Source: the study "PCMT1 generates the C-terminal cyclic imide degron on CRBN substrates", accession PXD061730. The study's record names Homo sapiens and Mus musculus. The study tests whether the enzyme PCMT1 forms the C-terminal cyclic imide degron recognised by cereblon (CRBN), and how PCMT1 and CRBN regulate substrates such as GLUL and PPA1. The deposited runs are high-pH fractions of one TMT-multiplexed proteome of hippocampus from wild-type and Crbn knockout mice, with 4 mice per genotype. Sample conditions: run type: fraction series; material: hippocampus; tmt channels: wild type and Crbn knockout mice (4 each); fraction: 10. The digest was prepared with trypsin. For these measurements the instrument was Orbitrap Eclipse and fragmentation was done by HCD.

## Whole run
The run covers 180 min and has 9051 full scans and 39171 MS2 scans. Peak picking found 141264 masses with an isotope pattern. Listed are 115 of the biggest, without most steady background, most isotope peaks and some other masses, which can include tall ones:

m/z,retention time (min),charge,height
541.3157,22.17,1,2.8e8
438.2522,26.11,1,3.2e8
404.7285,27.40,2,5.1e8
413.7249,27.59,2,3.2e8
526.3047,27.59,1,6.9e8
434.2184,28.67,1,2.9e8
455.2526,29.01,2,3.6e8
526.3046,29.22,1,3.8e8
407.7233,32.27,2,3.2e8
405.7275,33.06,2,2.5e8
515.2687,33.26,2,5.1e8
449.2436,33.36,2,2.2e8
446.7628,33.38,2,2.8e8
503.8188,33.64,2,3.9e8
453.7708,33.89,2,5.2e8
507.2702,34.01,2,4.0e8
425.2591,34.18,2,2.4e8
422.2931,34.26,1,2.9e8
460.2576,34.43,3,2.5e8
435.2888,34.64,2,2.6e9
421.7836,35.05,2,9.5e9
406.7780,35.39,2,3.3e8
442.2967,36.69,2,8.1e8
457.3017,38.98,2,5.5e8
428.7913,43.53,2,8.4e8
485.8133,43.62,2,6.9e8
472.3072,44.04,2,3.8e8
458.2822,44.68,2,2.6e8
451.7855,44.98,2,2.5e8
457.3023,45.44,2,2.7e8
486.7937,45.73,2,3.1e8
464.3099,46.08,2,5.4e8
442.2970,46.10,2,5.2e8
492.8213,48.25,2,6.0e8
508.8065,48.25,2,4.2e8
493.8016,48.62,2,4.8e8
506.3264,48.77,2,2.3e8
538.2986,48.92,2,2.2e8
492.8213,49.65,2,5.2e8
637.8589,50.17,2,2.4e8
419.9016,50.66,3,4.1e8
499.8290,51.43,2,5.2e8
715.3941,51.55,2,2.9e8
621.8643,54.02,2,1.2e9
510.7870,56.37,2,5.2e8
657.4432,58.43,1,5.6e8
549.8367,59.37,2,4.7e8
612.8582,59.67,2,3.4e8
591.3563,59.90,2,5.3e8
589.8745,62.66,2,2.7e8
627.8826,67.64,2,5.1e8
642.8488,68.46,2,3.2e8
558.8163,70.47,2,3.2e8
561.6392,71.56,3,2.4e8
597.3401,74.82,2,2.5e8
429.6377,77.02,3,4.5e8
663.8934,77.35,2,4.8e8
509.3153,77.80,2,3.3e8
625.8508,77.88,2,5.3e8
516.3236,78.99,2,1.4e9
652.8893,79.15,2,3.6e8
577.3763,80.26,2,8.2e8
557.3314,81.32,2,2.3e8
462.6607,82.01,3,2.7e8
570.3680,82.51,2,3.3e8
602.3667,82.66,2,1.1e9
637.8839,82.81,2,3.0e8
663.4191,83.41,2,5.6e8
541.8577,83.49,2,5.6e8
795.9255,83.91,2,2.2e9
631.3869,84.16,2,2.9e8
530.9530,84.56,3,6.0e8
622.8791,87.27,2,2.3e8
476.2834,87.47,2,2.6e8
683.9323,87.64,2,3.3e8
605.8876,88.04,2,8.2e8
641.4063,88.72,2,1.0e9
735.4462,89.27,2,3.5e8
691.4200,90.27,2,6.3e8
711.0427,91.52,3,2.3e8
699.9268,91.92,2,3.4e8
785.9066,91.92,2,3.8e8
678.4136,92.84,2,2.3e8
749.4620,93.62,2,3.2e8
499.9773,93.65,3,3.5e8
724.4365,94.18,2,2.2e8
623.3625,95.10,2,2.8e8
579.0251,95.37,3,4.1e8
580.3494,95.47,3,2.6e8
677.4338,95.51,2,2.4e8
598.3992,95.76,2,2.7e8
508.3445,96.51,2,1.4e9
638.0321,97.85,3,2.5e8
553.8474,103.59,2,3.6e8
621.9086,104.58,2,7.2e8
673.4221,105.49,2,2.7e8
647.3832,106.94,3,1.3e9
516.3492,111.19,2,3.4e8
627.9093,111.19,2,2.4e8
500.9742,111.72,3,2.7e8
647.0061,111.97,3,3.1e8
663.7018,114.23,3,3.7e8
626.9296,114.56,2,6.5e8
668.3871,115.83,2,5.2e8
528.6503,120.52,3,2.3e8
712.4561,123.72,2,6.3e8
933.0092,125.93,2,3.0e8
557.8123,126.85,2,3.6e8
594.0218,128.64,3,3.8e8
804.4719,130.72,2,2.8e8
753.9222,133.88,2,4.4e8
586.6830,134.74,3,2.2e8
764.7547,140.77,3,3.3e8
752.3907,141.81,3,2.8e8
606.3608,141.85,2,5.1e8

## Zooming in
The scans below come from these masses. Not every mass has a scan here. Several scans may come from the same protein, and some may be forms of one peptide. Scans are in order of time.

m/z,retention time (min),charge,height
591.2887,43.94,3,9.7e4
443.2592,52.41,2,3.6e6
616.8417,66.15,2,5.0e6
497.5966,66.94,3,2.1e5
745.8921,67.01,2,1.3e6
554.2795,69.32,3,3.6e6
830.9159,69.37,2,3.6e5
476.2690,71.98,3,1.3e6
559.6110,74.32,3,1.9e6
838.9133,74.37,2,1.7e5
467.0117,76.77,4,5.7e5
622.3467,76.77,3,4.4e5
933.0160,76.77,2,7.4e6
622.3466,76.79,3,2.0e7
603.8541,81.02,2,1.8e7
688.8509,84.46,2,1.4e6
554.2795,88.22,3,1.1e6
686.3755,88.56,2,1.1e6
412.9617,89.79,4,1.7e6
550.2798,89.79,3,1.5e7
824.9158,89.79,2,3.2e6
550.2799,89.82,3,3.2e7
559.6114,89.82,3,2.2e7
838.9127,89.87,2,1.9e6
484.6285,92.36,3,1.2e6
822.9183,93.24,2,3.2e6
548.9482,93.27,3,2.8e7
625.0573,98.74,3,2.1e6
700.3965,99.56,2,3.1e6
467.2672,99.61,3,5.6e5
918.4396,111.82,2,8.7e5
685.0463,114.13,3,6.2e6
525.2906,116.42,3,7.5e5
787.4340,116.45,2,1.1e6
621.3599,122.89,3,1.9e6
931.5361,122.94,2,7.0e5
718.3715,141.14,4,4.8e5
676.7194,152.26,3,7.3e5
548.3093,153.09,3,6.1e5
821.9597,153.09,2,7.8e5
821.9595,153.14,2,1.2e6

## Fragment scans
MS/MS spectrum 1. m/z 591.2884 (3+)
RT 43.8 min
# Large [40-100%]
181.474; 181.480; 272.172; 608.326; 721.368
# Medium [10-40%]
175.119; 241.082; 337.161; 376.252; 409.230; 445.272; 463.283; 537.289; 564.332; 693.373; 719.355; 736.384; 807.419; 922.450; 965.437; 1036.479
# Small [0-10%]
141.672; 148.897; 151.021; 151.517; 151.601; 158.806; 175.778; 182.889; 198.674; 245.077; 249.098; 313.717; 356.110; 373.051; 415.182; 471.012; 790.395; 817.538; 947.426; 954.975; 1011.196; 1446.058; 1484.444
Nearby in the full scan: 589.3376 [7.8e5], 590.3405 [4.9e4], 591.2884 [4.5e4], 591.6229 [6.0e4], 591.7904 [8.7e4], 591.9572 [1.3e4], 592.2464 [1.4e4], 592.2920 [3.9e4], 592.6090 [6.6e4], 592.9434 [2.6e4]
Peptide: (+304.21)-ASEEEDAQAQHPR
Chance of being right: 99%
Annotated peaks: 175.119 = y1, 245.077 = internal ED, 272.172 = y2, 337.161 = internal AQH, 376.252 = b1, 409.230 = y3, 445.272 = b2-H2O, 463.283 = b2, 537.289 = y4, 564.332 = a3, 608.326 = y5, 693.373 = a4, 719.355 = y6-NH3, 721.368 = b4, 736.384 = y6, 790.395 = y7-NH3, 807.419 = y7, 922.450 = y8, 947.426 = b6-H2O, 965.437 = b6, 1036.479 = b7

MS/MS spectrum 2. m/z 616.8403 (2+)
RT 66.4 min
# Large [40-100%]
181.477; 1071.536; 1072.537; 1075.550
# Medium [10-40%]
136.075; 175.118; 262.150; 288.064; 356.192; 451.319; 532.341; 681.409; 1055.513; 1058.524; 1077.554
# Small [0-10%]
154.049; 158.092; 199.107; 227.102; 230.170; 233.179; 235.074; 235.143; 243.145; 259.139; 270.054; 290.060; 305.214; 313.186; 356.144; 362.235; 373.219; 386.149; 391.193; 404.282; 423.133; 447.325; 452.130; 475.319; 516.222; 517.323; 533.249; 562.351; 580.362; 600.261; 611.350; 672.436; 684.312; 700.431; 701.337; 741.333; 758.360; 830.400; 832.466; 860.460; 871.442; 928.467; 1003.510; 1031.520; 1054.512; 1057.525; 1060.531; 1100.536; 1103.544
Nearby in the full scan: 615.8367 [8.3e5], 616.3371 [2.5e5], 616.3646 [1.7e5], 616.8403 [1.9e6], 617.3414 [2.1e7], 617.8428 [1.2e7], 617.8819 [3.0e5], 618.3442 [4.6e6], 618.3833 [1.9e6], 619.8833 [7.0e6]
Peptide: (+304.21)-GLGPAC(+57.02)PTR
Chance of being right: 99%
Annotated peaks: 158.092 = y1-NH3, 175.118 = y1, 259.139 = y2-NH3, 305.214 = whole tag, 356.192 = y3-NH3, 362.235 = b1, 373.219 = y3, 447.325 = a2, 475.319 = b2, 516.222 = y4-NH3, 532.341 = b3, 533.249 = y4, 672.436 = a5, 684.312 = y6-NH3, 700.431 = b5, 701.337 = y6, 741.333 = y7-NH3, 758.360 = y7, 832.466 = a6, 860.460 = b6, 871.442 = y8

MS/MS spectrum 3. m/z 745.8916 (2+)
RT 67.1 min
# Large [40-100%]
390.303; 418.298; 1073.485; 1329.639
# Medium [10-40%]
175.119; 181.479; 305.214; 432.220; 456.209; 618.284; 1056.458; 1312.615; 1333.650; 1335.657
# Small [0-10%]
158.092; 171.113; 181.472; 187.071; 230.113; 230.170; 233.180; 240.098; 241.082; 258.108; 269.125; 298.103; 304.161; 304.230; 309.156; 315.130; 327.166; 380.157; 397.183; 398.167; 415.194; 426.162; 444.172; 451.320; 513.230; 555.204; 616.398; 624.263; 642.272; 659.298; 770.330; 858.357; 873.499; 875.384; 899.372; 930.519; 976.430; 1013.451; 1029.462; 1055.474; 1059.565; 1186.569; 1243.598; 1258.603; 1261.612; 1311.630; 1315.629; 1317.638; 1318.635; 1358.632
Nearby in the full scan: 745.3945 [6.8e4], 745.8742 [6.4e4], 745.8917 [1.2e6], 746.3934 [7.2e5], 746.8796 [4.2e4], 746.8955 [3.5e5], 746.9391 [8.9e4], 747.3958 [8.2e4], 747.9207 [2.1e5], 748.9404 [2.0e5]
Peptide: (+304.21)-LPTQEGEQER
Chance of being right: 99%
Annotated peaks: 158.092 = y1-NH3, 175.119 = y1, 187.071 = internal EG, 230.113 = internal TQ, 240.098 = internal QE-H2O, 258.108 = internal QE, 304.161 = y2, 305.214 = whole tag, 309.156 = internal PTQ-H2O, 315.130 = internal QEG, 327.166 = internal PTQ, 390.303 = a1, 415.194 = y3-NH3, 418.298 = b1, 432.220 = y3, 444.172 = internal QEGE, 456.209 = internal PTQE, 513.230 = internal PTQEG, 616.398 = b3, 618.284 = y5, 642.272 = internal PTQEGE, 858.357 = y7-NH3, 873.499 = b5, 875.384 = y7, 930.519 = b6, 976.430 = y8, 1055.474 = y9-H2O, 1056.458 = y9-NH3, 1059.565 = b7, 1073.485 = y9

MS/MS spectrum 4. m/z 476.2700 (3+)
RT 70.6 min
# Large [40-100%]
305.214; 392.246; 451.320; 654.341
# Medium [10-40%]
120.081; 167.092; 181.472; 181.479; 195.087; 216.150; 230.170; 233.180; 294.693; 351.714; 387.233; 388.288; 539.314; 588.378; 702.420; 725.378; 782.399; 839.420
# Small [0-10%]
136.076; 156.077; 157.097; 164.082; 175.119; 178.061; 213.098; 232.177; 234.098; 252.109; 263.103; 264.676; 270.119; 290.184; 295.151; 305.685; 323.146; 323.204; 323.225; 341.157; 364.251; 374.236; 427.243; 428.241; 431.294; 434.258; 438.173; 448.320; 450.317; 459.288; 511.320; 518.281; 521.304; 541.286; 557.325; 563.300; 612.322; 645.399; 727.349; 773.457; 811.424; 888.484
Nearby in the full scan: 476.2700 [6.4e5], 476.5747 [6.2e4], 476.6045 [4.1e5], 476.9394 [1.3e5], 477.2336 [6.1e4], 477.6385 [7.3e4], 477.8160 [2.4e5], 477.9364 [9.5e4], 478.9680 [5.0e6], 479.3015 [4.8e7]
Peptide: (+304.21)-SFN(+0.98)AGGHK(+304.21)
Chance of being right: 99%
Annotated peaks: 120.081 = immonium F, 167.092 = internal GH-CO, 195.087 = internal GH, 252.109 = internal GGH, 263.103 = internal FN(+0.98), 294.693 = y2(2+), 305.214 = whole tag, 323.146 = internal AGGH, 323.204 = y3(2+), 351.714 = y4(2+), 364.251 = a1, 387.233 = y5(2+), 392.246 = b1, 451.320 = y1, 511.320 = a2, 518.281 = y7(2+), 521.304 = b2-H2O, 539.314 = b2, 588.378 = y2, 645.399 = y3, 654.341 = b3, 702.420 = y4, 725.378 = b4, 773.457 = y5, 782.399 = b5, 811.424 = a6, 839.420 = b6, 888.484 = y6

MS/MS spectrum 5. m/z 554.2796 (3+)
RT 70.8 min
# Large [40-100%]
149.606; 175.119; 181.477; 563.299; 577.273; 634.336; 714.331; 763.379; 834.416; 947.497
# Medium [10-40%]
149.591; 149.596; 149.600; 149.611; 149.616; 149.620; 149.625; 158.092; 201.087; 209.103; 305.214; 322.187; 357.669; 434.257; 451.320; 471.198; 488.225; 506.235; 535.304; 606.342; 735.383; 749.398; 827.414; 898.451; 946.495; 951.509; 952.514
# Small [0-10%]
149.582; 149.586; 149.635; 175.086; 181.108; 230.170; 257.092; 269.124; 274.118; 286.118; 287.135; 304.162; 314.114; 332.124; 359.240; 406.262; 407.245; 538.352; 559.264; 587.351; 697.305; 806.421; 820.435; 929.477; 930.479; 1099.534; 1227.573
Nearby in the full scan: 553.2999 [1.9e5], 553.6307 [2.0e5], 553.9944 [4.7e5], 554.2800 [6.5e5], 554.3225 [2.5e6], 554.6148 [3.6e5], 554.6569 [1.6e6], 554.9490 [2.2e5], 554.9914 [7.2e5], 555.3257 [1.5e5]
Peptide: (+304.21)-EEAEALHAW(+15.99)ER
Chance of being right: 90%
Annotated peaks: 158.092 = y1-NH3, 175.119 = y1, 181.108 = internal HA-CO, 201.087 = internal EA, 209.103 = internal HA, 274.118 = internal AW(+15.99), 287.135 = y2-NH3, 304.162 = y2, 305.214 = whole tag, 314.114 = internal W(+15.99)E-H2O, 322.187 = internal ALH, 332.124 = internal W(+15.99)E, 357.669 = y5(2+), 406.262 = a1, 434.257 = b1, 488.225 = y3-H2O, 506.235 = y3, 535.304 = a2, 559.264 = y4-H2O, 563.299 = b2, 577.273 = y4, 606.342 = a3, 634.336 = b3, 697.305 = y5-NH3, 714.331 = y5, 735.383 = a4, 763.379 = b4, 806.421 = a5, 827.414 = y6, 834.416 = b5, 898.451 = y7, 947.497 = b6, 1227.573 = y10

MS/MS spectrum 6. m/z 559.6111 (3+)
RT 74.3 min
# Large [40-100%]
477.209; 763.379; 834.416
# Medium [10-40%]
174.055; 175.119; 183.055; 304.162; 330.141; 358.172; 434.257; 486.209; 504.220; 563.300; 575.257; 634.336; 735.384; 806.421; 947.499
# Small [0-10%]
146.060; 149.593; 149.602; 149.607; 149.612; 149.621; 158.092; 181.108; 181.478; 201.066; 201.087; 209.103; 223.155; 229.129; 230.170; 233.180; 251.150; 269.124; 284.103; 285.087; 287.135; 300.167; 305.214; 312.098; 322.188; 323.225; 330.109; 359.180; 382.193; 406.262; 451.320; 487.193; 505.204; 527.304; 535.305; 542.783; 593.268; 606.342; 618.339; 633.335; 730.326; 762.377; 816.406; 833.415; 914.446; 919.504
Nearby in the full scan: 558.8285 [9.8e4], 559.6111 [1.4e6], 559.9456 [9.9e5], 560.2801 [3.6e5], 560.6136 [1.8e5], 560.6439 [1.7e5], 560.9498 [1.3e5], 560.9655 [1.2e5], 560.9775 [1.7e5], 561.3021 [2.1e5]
Relative to scan 5, this peptide measures about 15.99 Da heavier. Recurring here: that scan's b1, b2, b3, b4, b5, b6, y1 and y2. Shifted by that mass: scan 5's y4 to 593.268, y5 to 730.326, y7 to 914.446.
Peptide: (+304.21)-EEAEALHAW(+31.99)ER
Chance of being right: 90%
Annotated peaks: 158.092 = y1-NH3, 175.119 = y1, 181.108 = internal HA-CO, 201.087 = internal EA, 209.103 = internal HA, 223.155 = internal LH-CO, 251.150 = internal LH, 287.135 = y2-NH3, 304.162 = y2, 305.214 = whole tag, 322.188 = internal ALH, 406.262 = a1, 434.257 = b1, 504.220 = y3-H2O, 505.204 = y3-NH3, 535.305 = a2, 542.783 = b7(2+), 563.300 = b2, 575.257 = y4-H2O, 593.268 = y4, 606.342 = a3, 634.336 = b3, 730.326 = y5, 735.384 = a4, 763.379 = b4, 806.421 = a5, 816.406 = b5-H2O, 834.416 = b5, 914.446 = y7, 919.504 = a6, 947.499 = b6

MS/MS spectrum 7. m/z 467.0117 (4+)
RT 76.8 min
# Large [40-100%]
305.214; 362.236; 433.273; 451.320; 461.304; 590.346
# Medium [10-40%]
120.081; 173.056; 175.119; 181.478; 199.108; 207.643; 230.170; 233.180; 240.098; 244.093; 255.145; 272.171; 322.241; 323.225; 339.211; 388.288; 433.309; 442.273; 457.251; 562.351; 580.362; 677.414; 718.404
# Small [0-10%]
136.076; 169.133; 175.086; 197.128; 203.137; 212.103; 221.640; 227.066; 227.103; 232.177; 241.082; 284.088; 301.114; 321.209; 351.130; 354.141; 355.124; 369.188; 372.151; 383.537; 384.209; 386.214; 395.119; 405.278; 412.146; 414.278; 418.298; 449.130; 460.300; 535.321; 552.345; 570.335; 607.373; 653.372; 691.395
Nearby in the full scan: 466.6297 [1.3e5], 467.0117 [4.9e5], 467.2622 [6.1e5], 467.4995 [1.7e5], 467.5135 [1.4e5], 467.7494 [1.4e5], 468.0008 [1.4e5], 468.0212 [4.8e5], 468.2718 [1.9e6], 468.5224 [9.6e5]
Peptide: (+304.21)-GVEQQDGAVPEK(+304.21)
Chance of being right: 99%
Annotated peaks: 169.133 = internal VP-CO, 173.056 = internal DG, 197.128 = internal VP, 199.108 = internal PE-CO, 227.103 = internal PE, 244.093 = internal QD, 301.114 = internal QDG, 305.214 = whole tag, 339.211 = y3(2+), 362.236 = b1, 372.151 = internal QQD, 433.309 = a2, 451.320 = y1, 461.304 = b2, 562.351 = a3, 580.362 = y2, 590.346 = b3, 677.414 = y3, 718.404 = b4

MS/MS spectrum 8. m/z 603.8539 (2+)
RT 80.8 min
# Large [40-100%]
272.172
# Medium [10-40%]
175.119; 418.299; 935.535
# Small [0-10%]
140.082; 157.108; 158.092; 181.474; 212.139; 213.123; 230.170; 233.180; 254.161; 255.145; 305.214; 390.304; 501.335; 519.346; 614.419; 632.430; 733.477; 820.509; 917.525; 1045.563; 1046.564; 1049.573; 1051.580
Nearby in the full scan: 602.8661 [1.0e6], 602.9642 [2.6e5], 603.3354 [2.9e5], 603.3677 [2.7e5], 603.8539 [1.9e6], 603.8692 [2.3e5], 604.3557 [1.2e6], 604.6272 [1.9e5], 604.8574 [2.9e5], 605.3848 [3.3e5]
Peptide: (+304.21)-ITLTSDPR
Chance of being right: 99%
Annotated peaks: 157.108 = y1-H2O, 158.092 = y1-NH3, 175.119 = y1, 254.161 = y2-H2O, 255.145 = y2-NH3, 272.172 = y2, 305.214 = whole tag, 390.304 = a1, 418.299 = b1, 501.335 = b2-H2O, 519.346 = b2, 614.419 = b3-H2O, 632.430 = b3, 733.477 = b4, 820.509 = b5, 917.525 = b6-H2O, 935.535 = b6

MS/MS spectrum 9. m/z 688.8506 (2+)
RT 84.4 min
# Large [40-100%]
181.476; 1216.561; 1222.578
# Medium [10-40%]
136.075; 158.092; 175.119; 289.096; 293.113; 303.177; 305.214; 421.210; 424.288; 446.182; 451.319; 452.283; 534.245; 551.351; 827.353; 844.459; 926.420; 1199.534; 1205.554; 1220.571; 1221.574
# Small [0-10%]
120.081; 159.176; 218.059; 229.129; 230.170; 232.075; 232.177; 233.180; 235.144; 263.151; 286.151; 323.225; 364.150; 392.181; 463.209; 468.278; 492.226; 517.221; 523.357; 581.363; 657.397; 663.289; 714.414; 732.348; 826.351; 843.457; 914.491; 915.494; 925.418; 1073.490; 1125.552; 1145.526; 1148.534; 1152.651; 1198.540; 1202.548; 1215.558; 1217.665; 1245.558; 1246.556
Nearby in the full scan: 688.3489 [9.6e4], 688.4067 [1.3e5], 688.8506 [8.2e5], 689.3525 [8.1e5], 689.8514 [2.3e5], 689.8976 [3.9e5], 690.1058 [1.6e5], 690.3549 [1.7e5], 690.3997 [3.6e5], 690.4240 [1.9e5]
Peptide: (+304.21)-FVYEAC(+57.02)GAR
Chance of being right: 99%
Annotated peaks: 120.081 = immonium F, 136.075 = immonium Y, 158.092 = y1-NH3, 175.119 = y1, 229.129 = y2-NH3, 286.151 = y3-NH3, 289.096 = internal AC(+57.02)G, 303.177 = y3, 305.214 = whole tag, 364.150 = internal YEA, 392.181 = internal VYE, 424.288 = a1, 446.182 = y4-NH3, 452.283 = b1, 463.209 = y4, 517.221 = y5-NH3, 523.357 = a2, 534.245 = y5, 551.351 = b2, 663.289 = y6, 714.414 = b3, 826.351 = y7, 843.457 = b4, 914.491 = b5, 925.418 = y8

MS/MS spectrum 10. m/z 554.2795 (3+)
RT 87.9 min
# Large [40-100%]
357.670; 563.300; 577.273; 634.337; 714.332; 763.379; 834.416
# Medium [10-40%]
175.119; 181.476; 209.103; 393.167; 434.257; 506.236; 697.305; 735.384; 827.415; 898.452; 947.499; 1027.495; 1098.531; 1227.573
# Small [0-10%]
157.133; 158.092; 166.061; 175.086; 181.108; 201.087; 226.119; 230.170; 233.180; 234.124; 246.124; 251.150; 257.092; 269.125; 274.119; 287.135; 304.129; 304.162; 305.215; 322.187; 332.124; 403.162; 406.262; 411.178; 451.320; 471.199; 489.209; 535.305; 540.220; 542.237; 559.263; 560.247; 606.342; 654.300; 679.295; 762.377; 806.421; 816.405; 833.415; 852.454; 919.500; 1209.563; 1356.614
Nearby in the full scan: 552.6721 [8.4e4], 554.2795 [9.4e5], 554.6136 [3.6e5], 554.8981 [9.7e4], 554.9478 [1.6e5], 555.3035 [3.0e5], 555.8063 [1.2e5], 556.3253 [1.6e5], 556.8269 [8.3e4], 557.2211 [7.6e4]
The same precursor as scan 5, but 17 min later. Recurring here: scan 5's y2, y3, y4, y5, y5(2+), y6, y7 and y10.
Peptide: (+304.21)-EEAEALHAW(+15.99)ER
Chance of being right: 90%
Annotated peaks: 158.092 = y1-NH3, 175.119 = y1, 181.108 = internal HA-CO, 201.087 = internal EA, 209.103 = internal HA, 246.124 = internal AW(+15.99)-CO, 251.150 = internal LH, 274.119 = internal AW(+15.99), 287.135 = y2-NH3, 304.129 = internal W(+15.99)E-CO, 304.162 = y2, 305.215 = whole tag, 322.187 = internal ALH, 332.124 = internal W(+15.99)E, 357.670 = y5(2+), 403.162 = internal AW(+15.99)E, 406.262 = a1, 411.178 = internal HAW(+15.99), 434.257 = b1, 489.209 = y3-NH3, 506.236 = y3, 535.305 = a2, 540.220 = internal HAW(+15.99)E, 559.263 = y4-H2O, 560.247 = y4-NH3, 563.300 = b2, 577.273 = y4, 606.342 = a3, 634.337 = b3, 697.305 = y5-NH3, 714.332 = y5, 735.384 = a4, 763.379 = b4, 806.421 = a5, 816.405 = b5-H2O, 827.415 = y6, 834.416 = b5, 898.452 = y7, 919.500 = a6, 947.499 = b6, 1027.495 = y8, 1098.531 = y9, 1209.563 = y10-H2O, 1227.573 = y10

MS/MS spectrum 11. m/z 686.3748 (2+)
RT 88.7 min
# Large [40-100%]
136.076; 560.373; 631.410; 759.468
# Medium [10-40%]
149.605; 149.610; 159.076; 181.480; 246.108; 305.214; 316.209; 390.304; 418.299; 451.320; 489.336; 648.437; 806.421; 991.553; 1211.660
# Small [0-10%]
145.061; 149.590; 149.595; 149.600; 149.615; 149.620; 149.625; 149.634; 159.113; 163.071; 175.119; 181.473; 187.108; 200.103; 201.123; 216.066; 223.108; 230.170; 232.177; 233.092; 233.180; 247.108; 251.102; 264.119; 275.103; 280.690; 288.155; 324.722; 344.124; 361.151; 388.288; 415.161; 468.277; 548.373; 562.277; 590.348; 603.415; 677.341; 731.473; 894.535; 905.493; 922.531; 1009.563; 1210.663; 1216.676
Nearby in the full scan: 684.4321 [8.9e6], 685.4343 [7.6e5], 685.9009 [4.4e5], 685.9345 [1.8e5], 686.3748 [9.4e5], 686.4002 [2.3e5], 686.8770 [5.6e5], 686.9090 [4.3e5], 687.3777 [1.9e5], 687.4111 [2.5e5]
Peptide: (+304.21)-IAAAQYSVTGS
Chance of being right: 99%
Annotated peaks: 136.076 = immonium Y, 145.061 = y2-H2O, 159.076 = internal TG, 159.113 = internal SV-CO, 163.071 = y2, 187.108 = internal SV, 200.103 = internal AQ, 201.123 = internal VT, 223.108 = internal YS-CO, 233.092 = internal YS-H2O, 246.108 = y3-H2O, 251.102 = internal YS, 264.119 = y3, 288.155 = internal SVT, 305.214 = whole tag, 390.304 = a1, 418.299 = b1, 489.336 = b2, 560.373 = b3, 603.415 = a4, 631.410 = b4, 731.473 = a5, 759.468 = b5, 894.535 = a6, 922.531 = b6, 991.553 = b7-H2O, 1009.563 = b7

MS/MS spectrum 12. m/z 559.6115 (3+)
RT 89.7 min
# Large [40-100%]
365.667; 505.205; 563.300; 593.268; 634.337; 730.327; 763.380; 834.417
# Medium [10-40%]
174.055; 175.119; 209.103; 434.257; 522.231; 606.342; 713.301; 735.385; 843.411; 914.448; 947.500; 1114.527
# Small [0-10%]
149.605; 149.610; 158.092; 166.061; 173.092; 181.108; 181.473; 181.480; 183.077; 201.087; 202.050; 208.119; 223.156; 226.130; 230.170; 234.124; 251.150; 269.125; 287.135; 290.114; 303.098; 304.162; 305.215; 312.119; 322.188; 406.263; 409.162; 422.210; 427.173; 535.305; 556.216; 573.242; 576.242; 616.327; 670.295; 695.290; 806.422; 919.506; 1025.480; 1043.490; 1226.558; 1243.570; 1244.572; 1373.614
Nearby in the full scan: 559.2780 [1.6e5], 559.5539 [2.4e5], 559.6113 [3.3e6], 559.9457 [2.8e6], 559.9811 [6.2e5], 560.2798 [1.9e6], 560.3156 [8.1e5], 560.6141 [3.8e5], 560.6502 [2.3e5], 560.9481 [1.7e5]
Same precursor as scan 6, but 15 min later. The peaks in common include scan 6's b4, b5, b6, y1, y2, y4, y5 and y7.
Peptide: (+304.21)-EEAEALHAW(+31.99)ER
Chance of being right: 90%
Annotated peaks: 158.092 = y1-NH3, 173.092 = internal EA-CO, 175.119 = y1, 181.108 = internal HA-CO, 183.077 = internal EA-H2O, 201.087 = internal EA, 209.103 = internal HA, 223.156 = internal LH-CO, 251.150 = internal LH, 287.135 = y2-NH3, 290.114 = internal AW(+31.99), 304.162 = y2, 305.215 = whole tag, 322.188 = internal ALH, 365.667 = y5(2+), 406.263 = a1, 422.210 = y6(2+), 427.173 = internal HAW(+31.99), 434.257 = b1, 505.205 = y3-NH3, 522.231 = y3, 535.305 = a2, 556.216 = internal HAW(+31.99)E, 563.300 = b2, 576.242 = y4-NH3, 593.268 = y4, 606.342 = a3, 616.327 = b3-H2O, 634.337 = b3, 713.301 = y5-NH3, 730.327 = y5, 735.385 = a4, 763.380 = b4, 806.422 = a5, 834.417 = b5, 843.411 = y6, 914.448 = y7, 919.506 = a6, 947.500 = b6, 1025.480 = y8-H2O, 1043.490 = y8, 1114.527 = y9, 1243.570 = y10, 1244.572 = y10 isotope

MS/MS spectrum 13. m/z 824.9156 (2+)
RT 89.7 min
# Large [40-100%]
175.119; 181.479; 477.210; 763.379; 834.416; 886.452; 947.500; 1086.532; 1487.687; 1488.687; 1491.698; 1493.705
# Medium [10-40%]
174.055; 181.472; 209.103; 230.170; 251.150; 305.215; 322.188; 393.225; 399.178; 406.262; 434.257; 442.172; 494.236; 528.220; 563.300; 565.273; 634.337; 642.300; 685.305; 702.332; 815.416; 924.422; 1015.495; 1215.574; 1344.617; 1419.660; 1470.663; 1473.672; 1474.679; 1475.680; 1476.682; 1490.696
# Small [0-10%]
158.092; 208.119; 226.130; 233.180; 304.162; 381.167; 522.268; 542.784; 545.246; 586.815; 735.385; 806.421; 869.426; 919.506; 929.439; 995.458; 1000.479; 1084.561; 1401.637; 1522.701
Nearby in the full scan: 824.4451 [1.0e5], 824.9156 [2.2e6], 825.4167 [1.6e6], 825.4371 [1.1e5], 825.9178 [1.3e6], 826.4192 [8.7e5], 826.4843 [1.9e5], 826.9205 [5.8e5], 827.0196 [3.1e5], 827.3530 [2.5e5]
Relative to scan 10, this peptide measures about 12.00 Da lighter. Shared peaks include that scan's b1, b2, b3, b4, b5, b6, y1 and y2. Shifted by that mass: scan 10's y3 to 494.236, y4 to 565.273, y5 to 702.332, y6 to 815.416, y7 to 886.452.
Peptide: (+304.21)-EEAEALHAW(+3.99)ER
Chance of being right: 90%
Annotated peaks: 158.092 = y1-NH3, 175.119 = y1, 209.103 = internal HA, 251.150 = internal LH, 304.162 = y2, 305.215 = whole tag, 322.188 = internal ALH, 393.225 = internal ALHA, 399.178 = internal HAW(+3.99), 406.262 = a1, 434.257 = b1, 477.210 = y3-NH3, 494.236 = y3, 528.220 = internal HAW(+3.99)E, 542.784 = b7(2+), 563.300 = b2, 565.273 = y4, 634.337 = b3, 685.305 = y5-NH3, 702.332 = y5, 735.385 = a4, 763.379 = b4, 806.421 = a5, 815.416 = y6, 834.416 = b5, 869.426 = y7-NH3, 886.452 = y7, 919.506 = a6, 947.500 = b6, 1015.495 = y8, 1084.561 = b7, 1086.532 = y9, 1215.574 = y10

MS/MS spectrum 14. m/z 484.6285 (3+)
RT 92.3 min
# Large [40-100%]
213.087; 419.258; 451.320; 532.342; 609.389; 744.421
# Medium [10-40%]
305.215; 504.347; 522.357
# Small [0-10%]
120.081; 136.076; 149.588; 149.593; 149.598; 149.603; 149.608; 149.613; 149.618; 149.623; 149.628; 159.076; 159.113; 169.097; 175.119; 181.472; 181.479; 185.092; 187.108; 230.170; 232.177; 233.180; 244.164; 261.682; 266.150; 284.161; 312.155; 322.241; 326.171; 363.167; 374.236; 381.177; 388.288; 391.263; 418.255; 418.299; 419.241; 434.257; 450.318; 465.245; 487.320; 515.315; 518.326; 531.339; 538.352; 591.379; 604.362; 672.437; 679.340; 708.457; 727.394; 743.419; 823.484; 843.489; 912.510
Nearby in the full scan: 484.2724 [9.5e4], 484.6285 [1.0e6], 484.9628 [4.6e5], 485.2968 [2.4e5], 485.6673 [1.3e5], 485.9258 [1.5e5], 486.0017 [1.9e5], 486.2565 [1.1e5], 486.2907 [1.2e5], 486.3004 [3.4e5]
Peptide: (+304.21)-NLPDVSAK(+304.21)
Chance of being right: 99%
Annotated peaks: 159.076 = internal SA, 159.113 = internal VS-CO, 169.097 = internal VS-H2O, 185.092 = internal PD-CO, 187.108 = internal VS, 213.087 = internal PD, 261.682 = y2(2+), 305.215 = whole tag, 312.155 = internal PDV, 326.171 = internal LPD, 391.263 = a1, 419.258 = b1, 451.320 = y1, 504.347 = a2, 515.315 = b2-NH3, 522.357 = y2, 532.342 = b2, 591.379 = y3-H2O, 609.389 = y3, 708.457 = y4, 727.394 = b4-NH3, 744.421 = b4, 823.484 = y5, 843.489 = b5, 912.510 = b6-H2O

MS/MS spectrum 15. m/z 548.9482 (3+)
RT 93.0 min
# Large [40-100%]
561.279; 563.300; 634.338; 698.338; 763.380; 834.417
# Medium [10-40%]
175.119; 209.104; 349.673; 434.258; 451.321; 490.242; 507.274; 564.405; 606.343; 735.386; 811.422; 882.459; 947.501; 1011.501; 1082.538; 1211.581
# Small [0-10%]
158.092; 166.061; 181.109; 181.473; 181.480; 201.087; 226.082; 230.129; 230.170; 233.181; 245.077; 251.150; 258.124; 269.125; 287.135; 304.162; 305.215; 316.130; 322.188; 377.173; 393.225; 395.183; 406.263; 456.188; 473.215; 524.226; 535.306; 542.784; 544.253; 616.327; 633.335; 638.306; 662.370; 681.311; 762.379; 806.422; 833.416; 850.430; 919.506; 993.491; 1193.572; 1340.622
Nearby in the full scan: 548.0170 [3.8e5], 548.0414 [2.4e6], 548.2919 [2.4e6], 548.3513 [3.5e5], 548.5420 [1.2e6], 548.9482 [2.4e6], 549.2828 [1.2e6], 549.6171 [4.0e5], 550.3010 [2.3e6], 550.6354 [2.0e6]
Relative to scan 13, this peptide measures about 3.99 Da lighter. The peaks in common include scan 13's b2, b3, b4, b5, b6, b7(2+), y1 and y2. Moved by the same mass: scan 13's y3 to 490.242, y4 to 561.279, y5 to 698.338, y6 to 811.422, y7 to 882.459.
Peptide: (+304.21)-EEAEALHAWER
Chance of being right: 99%
Annotated peaks: 158.092 = y1-NH3, 175.119 = y1, 181.109 = internal HA-CO, 201.087 = internal EA, 209.104 = internal HA, 230.129 = internal AW-CO, 251.150 = internal LH, 258.124 = internal AW, 287.135 = y2-NH3, 304.162 = y2, 305.215 = whole tag, 316.130 = internal WE, 322.188 = internal ALH, 349.673 = y5(2+), 393.225 = internal ALHA, 395.183 = internal HAW, 406.263 = a1, 434.258 = b1, 473.215 = y3-NH3, 490.242 = y3, 524.226 = internal HAWE, 535.306 = a2, 542.784 = b7(2+), 544.253 = y4-NH3, 561.279 = y4, 563.300 = b2, 606.343 = a3, 616.327 = b3-H2O, 634.338 = b3, 681.311 = y5-NH3, 698.338 = y5, 735.386 = a4, 763.380 = b4, 806.422 = a5, 811.422 = y6, 834.417 = b5, 882.459 = y7, 919.506 = a6, 947.501 = b6, 993.491 = y8-H2O, 1011.501 = y8, 1082.538 = y9, 1193.572 = y10-H2O, 1211.581 = y10

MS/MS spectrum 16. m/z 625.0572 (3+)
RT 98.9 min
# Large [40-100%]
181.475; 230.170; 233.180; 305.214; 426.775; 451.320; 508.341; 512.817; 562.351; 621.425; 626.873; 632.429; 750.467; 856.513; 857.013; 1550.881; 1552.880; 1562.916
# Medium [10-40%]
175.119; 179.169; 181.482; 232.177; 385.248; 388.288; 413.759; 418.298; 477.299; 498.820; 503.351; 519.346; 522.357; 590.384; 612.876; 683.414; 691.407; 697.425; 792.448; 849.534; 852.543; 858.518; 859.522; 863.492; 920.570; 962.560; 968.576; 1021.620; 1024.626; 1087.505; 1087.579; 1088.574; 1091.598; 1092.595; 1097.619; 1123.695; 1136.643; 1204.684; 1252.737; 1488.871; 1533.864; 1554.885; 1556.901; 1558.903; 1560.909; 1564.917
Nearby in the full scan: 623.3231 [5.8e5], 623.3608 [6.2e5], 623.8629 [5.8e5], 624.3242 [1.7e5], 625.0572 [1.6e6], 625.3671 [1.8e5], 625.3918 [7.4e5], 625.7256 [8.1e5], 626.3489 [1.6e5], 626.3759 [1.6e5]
Peptide: (+304.21)-K(+304.21)DTAVELGK(+304.21)
Chance of being right: 99%
Annotated peaks: 305.214 = whole tag, 426.775 = b2(2+), 451.320 = y1, 477.299 = b3(2+), 508.341 = y2, 512.817 = b4(2+), 562.351 = b5(2+), 621.425 = y3, 626.873 = b6(2+), 683.414 = b7(2+), 750.467 = y4, 849.534 = y5, 852.543 = b2, 920.570 = y6, 1021.620 = y7, 1024.626 = b4, 1123.695 = b5, 1136.643 = y8, 1252.737 = b6

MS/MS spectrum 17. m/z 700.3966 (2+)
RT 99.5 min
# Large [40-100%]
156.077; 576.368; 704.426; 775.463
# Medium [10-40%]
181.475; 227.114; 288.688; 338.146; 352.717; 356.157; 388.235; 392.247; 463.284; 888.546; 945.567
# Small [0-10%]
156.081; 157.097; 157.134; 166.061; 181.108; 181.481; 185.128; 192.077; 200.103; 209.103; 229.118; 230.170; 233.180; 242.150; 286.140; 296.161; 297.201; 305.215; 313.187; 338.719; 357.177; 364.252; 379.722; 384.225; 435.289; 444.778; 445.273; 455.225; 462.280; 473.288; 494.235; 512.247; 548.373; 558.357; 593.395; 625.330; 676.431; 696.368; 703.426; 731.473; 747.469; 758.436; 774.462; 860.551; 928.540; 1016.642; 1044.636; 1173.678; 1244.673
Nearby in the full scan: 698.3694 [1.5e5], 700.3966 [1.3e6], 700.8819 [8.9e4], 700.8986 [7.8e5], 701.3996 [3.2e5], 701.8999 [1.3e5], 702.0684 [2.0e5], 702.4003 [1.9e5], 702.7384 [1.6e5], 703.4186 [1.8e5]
Peptide: (+304.21)-SALQAIGVEAH
Chance of being right: 99%
Annotated peaks: 156.077 = y1, 157.097 = internal GV, 157.134 = internal AL-CO, 185.128 = internal AL, 200.103 = internal QA, 209.103 = y2-H2O, 227.114 = y2, 229.118 = internal VE, 242.150 = internal LQ, 286.140 = internal GVE, 305.215 = whole tag, 313.187 = internal ALQ, 338.146 = y3-H2O, 356.157 = y3, 357.177 = internal GVEA, 364.252 = a1, 384.225 = internal ALQA, 392.247 = b1, 435.289 = a2, 445.273 = b2-H2O, 455.225 = y4, 463.284 = b2, 494.235 = y5-H2O, 512.247 = y5, 548.373 = a3, 558.357 = b3-H2O, 576.368 = b3, 625.330 = y6, 676.431 = a4, 696.368 = y7, 704.426 = b4, 747.469 = a5, 758.436 = b5-NH3, 775.463 = b5, 860.551 = a6, 888.546 = b6, 928.540 = b7-NH3, 945.567 = b7, 1016.642 = a8, 1044.636 = b8, 1173.678 = b9

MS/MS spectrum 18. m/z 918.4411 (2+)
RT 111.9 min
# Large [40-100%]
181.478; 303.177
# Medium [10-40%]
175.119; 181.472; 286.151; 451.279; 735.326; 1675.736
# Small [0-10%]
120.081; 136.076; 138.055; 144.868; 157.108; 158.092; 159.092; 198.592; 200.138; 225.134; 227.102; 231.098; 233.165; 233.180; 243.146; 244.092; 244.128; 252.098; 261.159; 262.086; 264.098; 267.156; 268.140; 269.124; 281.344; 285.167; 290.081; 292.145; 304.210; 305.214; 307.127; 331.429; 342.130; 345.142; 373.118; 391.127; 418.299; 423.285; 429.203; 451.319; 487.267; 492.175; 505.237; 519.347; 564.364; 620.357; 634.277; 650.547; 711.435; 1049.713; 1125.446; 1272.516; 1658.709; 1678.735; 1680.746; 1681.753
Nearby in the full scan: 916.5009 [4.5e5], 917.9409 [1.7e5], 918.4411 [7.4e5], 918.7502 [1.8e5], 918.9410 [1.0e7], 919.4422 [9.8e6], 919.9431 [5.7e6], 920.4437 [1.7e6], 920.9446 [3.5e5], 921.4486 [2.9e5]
Peptide: no peptide assigned
Several fragments fit a peptide of similar m/z: (+304.21)-FLFTC(+57.02)ETESDQR, 2+, precursor 918.94. Ions: 175.119 = y1, 303.177 = y2, 505.237 = y4, 634.277 = y5, 735.326 = y6, 1125.446 = y9, 1272.516 = y10

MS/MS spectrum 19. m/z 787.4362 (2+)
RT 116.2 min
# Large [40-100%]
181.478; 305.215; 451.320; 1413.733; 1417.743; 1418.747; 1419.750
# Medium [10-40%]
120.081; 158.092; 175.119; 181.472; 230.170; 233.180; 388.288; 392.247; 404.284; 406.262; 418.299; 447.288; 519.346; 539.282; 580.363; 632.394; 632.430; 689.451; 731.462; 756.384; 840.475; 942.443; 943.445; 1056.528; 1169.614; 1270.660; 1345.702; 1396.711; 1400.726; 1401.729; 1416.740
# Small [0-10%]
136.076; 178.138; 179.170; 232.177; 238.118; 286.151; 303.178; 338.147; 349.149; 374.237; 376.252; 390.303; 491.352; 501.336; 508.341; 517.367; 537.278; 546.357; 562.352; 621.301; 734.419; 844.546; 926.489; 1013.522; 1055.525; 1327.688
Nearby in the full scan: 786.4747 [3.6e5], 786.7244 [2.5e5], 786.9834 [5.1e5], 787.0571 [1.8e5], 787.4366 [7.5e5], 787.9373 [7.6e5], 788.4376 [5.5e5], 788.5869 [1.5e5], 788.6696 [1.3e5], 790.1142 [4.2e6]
Peptide: (+304.21)-TIIGFSNFSQR
Chance of being right: 99%
Annotated peaks: 120.081 = immonium F, 158.092 = y1-NH3, 175.119 = y1, 286.151 = y2-NH3, 303.178 = y2, 305.215 = whole tag, 406.262 = b1, 491.352 = a2, 501.336 = b2-H2O, 519.346 = b2, 537.278 = y4, 632.430 = b3, 689.451 = b4, 942.443 = y8, 1055.525 = y9

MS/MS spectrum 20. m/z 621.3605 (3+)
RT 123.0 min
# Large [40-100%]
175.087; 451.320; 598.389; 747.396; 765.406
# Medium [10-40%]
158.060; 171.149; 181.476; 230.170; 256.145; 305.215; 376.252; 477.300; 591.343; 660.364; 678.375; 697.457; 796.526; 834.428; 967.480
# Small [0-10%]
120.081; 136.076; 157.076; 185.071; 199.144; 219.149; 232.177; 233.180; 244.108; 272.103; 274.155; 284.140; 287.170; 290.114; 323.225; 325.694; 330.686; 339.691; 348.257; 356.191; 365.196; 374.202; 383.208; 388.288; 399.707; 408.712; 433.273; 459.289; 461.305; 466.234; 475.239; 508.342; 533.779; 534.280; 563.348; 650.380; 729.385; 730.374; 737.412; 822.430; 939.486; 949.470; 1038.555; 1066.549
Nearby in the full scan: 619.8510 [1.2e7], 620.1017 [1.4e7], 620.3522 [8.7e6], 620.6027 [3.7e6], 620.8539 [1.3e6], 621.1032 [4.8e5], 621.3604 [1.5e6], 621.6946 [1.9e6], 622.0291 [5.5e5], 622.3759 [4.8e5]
Peptide: (+304.21)-ATNSSW(+15.99)VVVFK(+304.21)
Chance of being right: 90%
Annotated peaks: 120.081 = immonium F, 171.149 = internal VV-CO, 199.144 = internal VV, 272.103 = internal SW(+15.99)-H2O, 290.114 = internal SW(+15.99), 305.215 = whole tag, 348.257 = a1, 376.252 = b1, 451.320 = y1, 459.289 = b2-H2O, 477.300 = b2, 563.348 = a3, 591.343 = b3, 598.389 = y2, 650.380 = a4, 660.364 = b4-H2O, 678.375 = b4, 697.457 = y3, 737.412 = a5, 747.396 = b5-H2O, 765.406 = b5, 796.526 = y4, 939.486 = a6, 949.470 = b6-H2O, 967.480 = b6, 1038.555 = a7, 1066.549 = b7

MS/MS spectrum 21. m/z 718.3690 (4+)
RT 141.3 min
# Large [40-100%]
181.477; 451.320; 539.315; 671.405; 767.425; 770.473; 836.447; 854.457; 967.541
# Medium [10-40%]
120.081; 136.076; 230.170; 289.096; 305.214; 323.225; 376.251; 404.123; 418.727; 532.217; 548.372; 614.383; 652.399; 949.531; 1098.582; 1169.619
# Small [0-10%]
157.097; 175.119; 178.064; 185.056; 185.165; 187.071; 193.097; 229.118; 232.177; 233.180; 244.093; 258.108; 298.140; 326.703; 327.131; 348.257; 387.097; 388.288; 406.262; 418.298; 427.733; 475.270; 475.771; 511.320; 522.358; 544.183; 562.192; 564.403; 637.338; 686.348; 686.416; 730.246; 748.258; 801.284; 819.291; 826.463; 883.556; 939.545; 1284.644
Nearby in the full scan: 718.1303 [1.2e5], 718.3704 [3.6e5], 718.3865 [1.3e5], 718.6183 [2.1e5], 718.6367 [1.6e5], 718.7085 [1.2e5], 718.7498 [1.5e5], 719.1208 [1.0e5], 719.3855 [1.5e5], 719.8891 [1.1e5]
Peptide: (+304.21)-AYIDSLMADGTC(+57.02)QDAAIVGYK(+304.21)
Chance of being right: 99%
Annotated peaks: 136.076 = immonium Y, 157.097 = internal VG, 187.071 = internal AD, 229.118 = internal ID, 244.093 = internal QD, 258.108 = internal DAA, 289.096 = internal C(+57.02)Q, 305.214 = whole tag, 348.257 = a1, 376.251 = b1, 404.123 = internal C(+57.02)QD, 451.320 = y1, 511.320 = a2, 539.315 = b2, 614.383 = y2, 652.399 = b3, 671.405 = y3, 767.425 = b4, 770.473 = y4, 826.463 = a5, 836.447 = b5-H2O, 854.457 = b5, 883.556 = y5, 939.545 = a6, 949.531 = b6-H2O, 967.541 = b6, 1098.582 = b7, 1169.619 = b8, 1284.644 = b9

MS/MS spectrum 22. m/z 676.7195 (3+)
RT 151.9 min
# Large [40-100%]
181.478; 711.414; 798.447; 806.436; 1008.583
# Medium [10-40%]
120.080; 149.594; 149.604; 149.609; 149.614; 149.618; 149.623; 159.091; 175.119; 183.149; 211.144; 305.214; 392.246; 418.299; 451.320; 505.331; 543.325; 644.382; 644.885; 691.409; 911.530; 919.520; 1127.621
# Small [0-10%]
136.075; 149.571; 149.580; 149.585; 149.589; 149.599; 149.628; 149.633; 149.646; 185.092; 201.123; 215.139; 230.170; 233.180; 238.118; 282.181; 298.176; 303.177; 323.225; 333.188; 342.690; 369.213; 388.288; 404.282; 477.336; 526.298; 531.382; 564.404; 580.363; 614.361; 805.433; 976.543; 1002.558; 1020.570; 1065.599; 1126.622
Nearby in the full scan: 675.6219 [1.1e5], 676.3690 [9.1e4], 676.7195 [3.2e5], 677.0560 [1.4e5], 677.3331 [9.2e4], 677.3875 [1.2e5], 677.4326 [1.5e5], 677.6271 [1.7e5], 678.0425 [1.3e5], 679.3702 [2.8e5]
Peptide: (+304.21)-SLWDLTPLSPAPLASR
Chance of being right: 99%
Annotated peaks: 159.091 = immonium W, 175.119 = y1, 183.149 = internal PL-CO, 185.092 = internal SP, 201.123 = internal LS, 211.144 = internal PL, 215.139 = internal LT, 282.181 = internal APL, 298.176 = internal PLS, 305.214 = whole tag, 333.188 = y3, 369.213 = internal LSPA, 392.246 = b1, 477.336 = a2, 505.331 = b2, 526.298 = y5-NH3, 543.325 = y5, 614.361 = y6, 691.409 = b3, 711.414 = y7, 798.447 = y8, 806.436 = b4, 911.530 = y9, 919.520 = b5, 1002.558 = b6-H2O, 1008.583 = y10, 1020.570 = b6

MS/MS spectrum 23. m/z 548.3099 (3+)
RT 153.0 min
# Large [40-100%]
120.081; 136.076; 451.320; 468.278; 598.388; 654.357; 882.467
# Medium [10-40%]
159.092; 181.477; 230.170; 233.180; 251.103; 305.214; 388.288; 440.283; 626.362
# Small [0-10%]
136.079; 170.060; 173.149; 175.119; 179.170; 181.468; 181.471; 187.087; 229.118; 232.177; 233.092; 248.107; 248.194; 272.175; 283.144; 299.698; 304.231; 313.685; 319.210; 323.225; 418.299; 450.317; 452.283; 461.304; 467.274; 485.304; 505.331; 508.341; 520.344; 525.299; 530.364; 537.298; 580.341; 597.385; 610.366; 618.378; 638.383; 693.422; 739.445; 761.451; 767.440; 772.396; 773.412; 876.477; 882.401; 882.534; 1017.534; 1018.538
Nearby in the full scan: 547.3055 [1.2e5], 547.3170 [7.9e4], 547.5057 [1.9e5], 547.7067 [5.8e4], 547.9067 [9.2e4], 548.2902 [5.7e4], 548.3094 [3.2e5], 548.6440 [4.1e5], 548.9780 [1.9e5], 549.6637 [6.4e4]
Peptide: (+304.21)-YWLDYFK(+304.21)
Chance of being right: 99%
Annotated peaks: 120.081 = immonium F, 136.076 = immonium Y, 159.092 = immonium W, 229.118 = internal LD, 299.698 = y2(2+), 305.214 = whole tag, 440.283 = a1, 451.320 = y1, 468.278 = b1, 598.388 = y2, 626.362 = a2, 654.357 = b2, 739.445 = a3, 761.451 = y3, 767.440 = b3, 876.477 = y4, 882.467 = b4

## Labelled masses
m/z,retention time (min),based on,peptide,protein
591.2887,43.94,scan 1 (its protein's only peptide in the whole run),(+304.21)-ASEEEDAQAQHPR,Ankrd11 (rests on one peptide)
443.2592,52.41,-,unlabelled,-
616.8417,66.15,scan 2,(+304.21)-GLGPAC(+57.02)PTR,Map1a
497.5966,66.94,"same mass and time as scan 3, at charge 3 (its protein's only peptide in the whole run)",(+304.21)-LPTQEGEQER,Slc35f6 (rests on one peptide)
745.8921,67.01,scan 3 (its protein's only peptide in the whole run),(+304.21)-LPTQEGEQER,Slc35f6 (rests on one peptide)
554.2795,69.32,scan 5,(+304.21)-EEAEALHAW(+15.99)ER,Map1a
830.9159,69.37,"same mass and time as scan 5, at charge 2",(+304.21)-EEAEALHAW(+15.99)ER,Map1a
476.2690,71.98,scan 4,(+304.21)-SFN(+0.98)AGGHK(+304.21),Vdac2
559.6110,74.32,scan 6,(+304.21)-EEAEALHAW(+31.99)ER,Map1a
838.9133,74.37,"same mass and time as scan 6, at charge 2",(+304.21)-EEAEALHAW(+31.99)ER,Map1a
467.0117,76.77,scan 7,(+304.21)-GVEQQDGAVPEK(+304.21),Map1a
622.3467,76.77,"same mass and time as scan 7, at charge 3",(+304.21)-GVEQQDGAVPEK(+304.21),Map1a
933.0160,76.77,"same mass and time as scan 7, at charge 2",(+304.21)-GVEQQDGAVPEK(+304.21),Map1a
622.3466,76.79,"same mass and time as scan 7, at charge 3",(+304.21)-GVEQQDGAVPEK(+304.21),Map1a
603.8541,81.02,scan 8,(+304.21)-ITLTSDPR,Ufm1
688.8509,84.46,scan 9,(+304.21)-FVYEAC(+57.02)GAR,Dcaf8 (or a close relative)
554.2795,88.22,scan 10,(+304.21)-EEAEALHAW(+15.99)ER,Map1a
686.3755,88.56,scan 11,(+304.21)-IAAAQYSVTGS,Snap91
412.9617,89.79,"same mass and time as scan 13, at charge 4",(+304.21)-EEAEALHAW(+3.99)ER,Map1a
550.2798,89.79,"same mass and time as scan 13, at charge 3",(+304.21)-EEAEALHAW(+3.99)ER,Map1a
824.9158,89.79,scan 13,(+304.21)-EEAEALHAW(+3.99)ER,Map1a
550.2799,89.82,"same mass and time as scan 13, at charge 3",(+304.21)-EEAEALHAW(+3.99)ER,Map1a
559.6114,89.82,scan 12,(+304.21)-EEAEALHAW(+31.99)ER,Map1a
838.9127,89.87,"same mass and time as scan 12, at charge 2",(+304.21)-EEAEALHAW(+31.99)ER,Map1a
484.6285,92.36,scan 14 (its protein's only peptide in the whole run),(+304.21)-NLPDVSAK(+304.21),Khk (rests on one peptide)
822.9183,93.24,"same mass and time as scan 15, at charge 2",(+304.21)-EEAEALHAWER,Map1a
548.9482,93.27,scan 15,(+304.21)-EEAEALHAWER,Map1a
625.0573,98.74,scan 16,(+304.21)-K(+304.21)DTAVELGK(+304.21),Map1a
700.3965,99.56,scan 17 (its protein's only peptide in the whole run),(+304.21)-SALQAIGVEAH,Lhpp (rests on one peptide)
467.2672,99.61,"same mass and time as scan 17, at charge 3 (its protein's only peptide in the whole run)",(+304.21)-SALQAIGVEAH,Lhpp (rests on one peptide)
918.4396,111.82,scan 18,unlabelled,-
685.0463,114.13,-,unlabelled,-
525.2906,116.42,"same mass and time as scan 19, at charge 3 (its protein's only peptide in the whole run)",(+304.21)-TIIGFSNFSQR,Nhsl2 (rests on one peptide)
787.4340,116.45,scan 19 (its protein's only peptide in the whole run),(+304.21)-TIIGFSNFSQR,Nhsl2 (rests on one peptide)
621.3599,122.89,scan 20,(+304.21)-ATNSSW(+15.99)VVVFK(+304.21),Snap91
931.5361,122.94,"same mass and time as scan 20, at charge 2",(+304.21)-ATNSSW(+15.99)VVVFK(+304.21),Snap91
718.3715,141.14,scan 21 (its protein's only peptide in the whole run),(+304.21)-AYIDSLMADGTC(+57.02)QDAAIVGYK(+304.21),Pfn1 (rests on one peptide)
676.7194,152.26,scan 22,(+304.21)-SLWDLTPLSPAPLASR,Map1a
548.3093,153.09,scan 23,(+304.21)-YWLDYFK(+304.21),Nceh1
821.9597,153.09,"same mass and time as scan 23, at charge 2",(+304.21)-YWLDYFK(+304.21),Nceh1
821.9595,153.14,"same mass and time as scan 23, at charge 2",(+304.21)-YWLDYFK(+304.21),Nceh1

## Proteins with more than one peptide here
- Scans 2, 5, 6, 7, 10, 12, 13, 15, 16 and 22: 5 peptides of Microtubule-associated protein 1A (Map1a, Q9QYR6). These scans cover residues 1403-1411, 1586-1597, 1949-1957, 2273-2288 and 2358-2368 of its 2776 residues.
- Scans 11 and 20: 2 peptides of Clathrin coat assembly protein AP180 (Snap91, Q61548). These scans cover residues 10-20 and 67-77 of its 901 residues.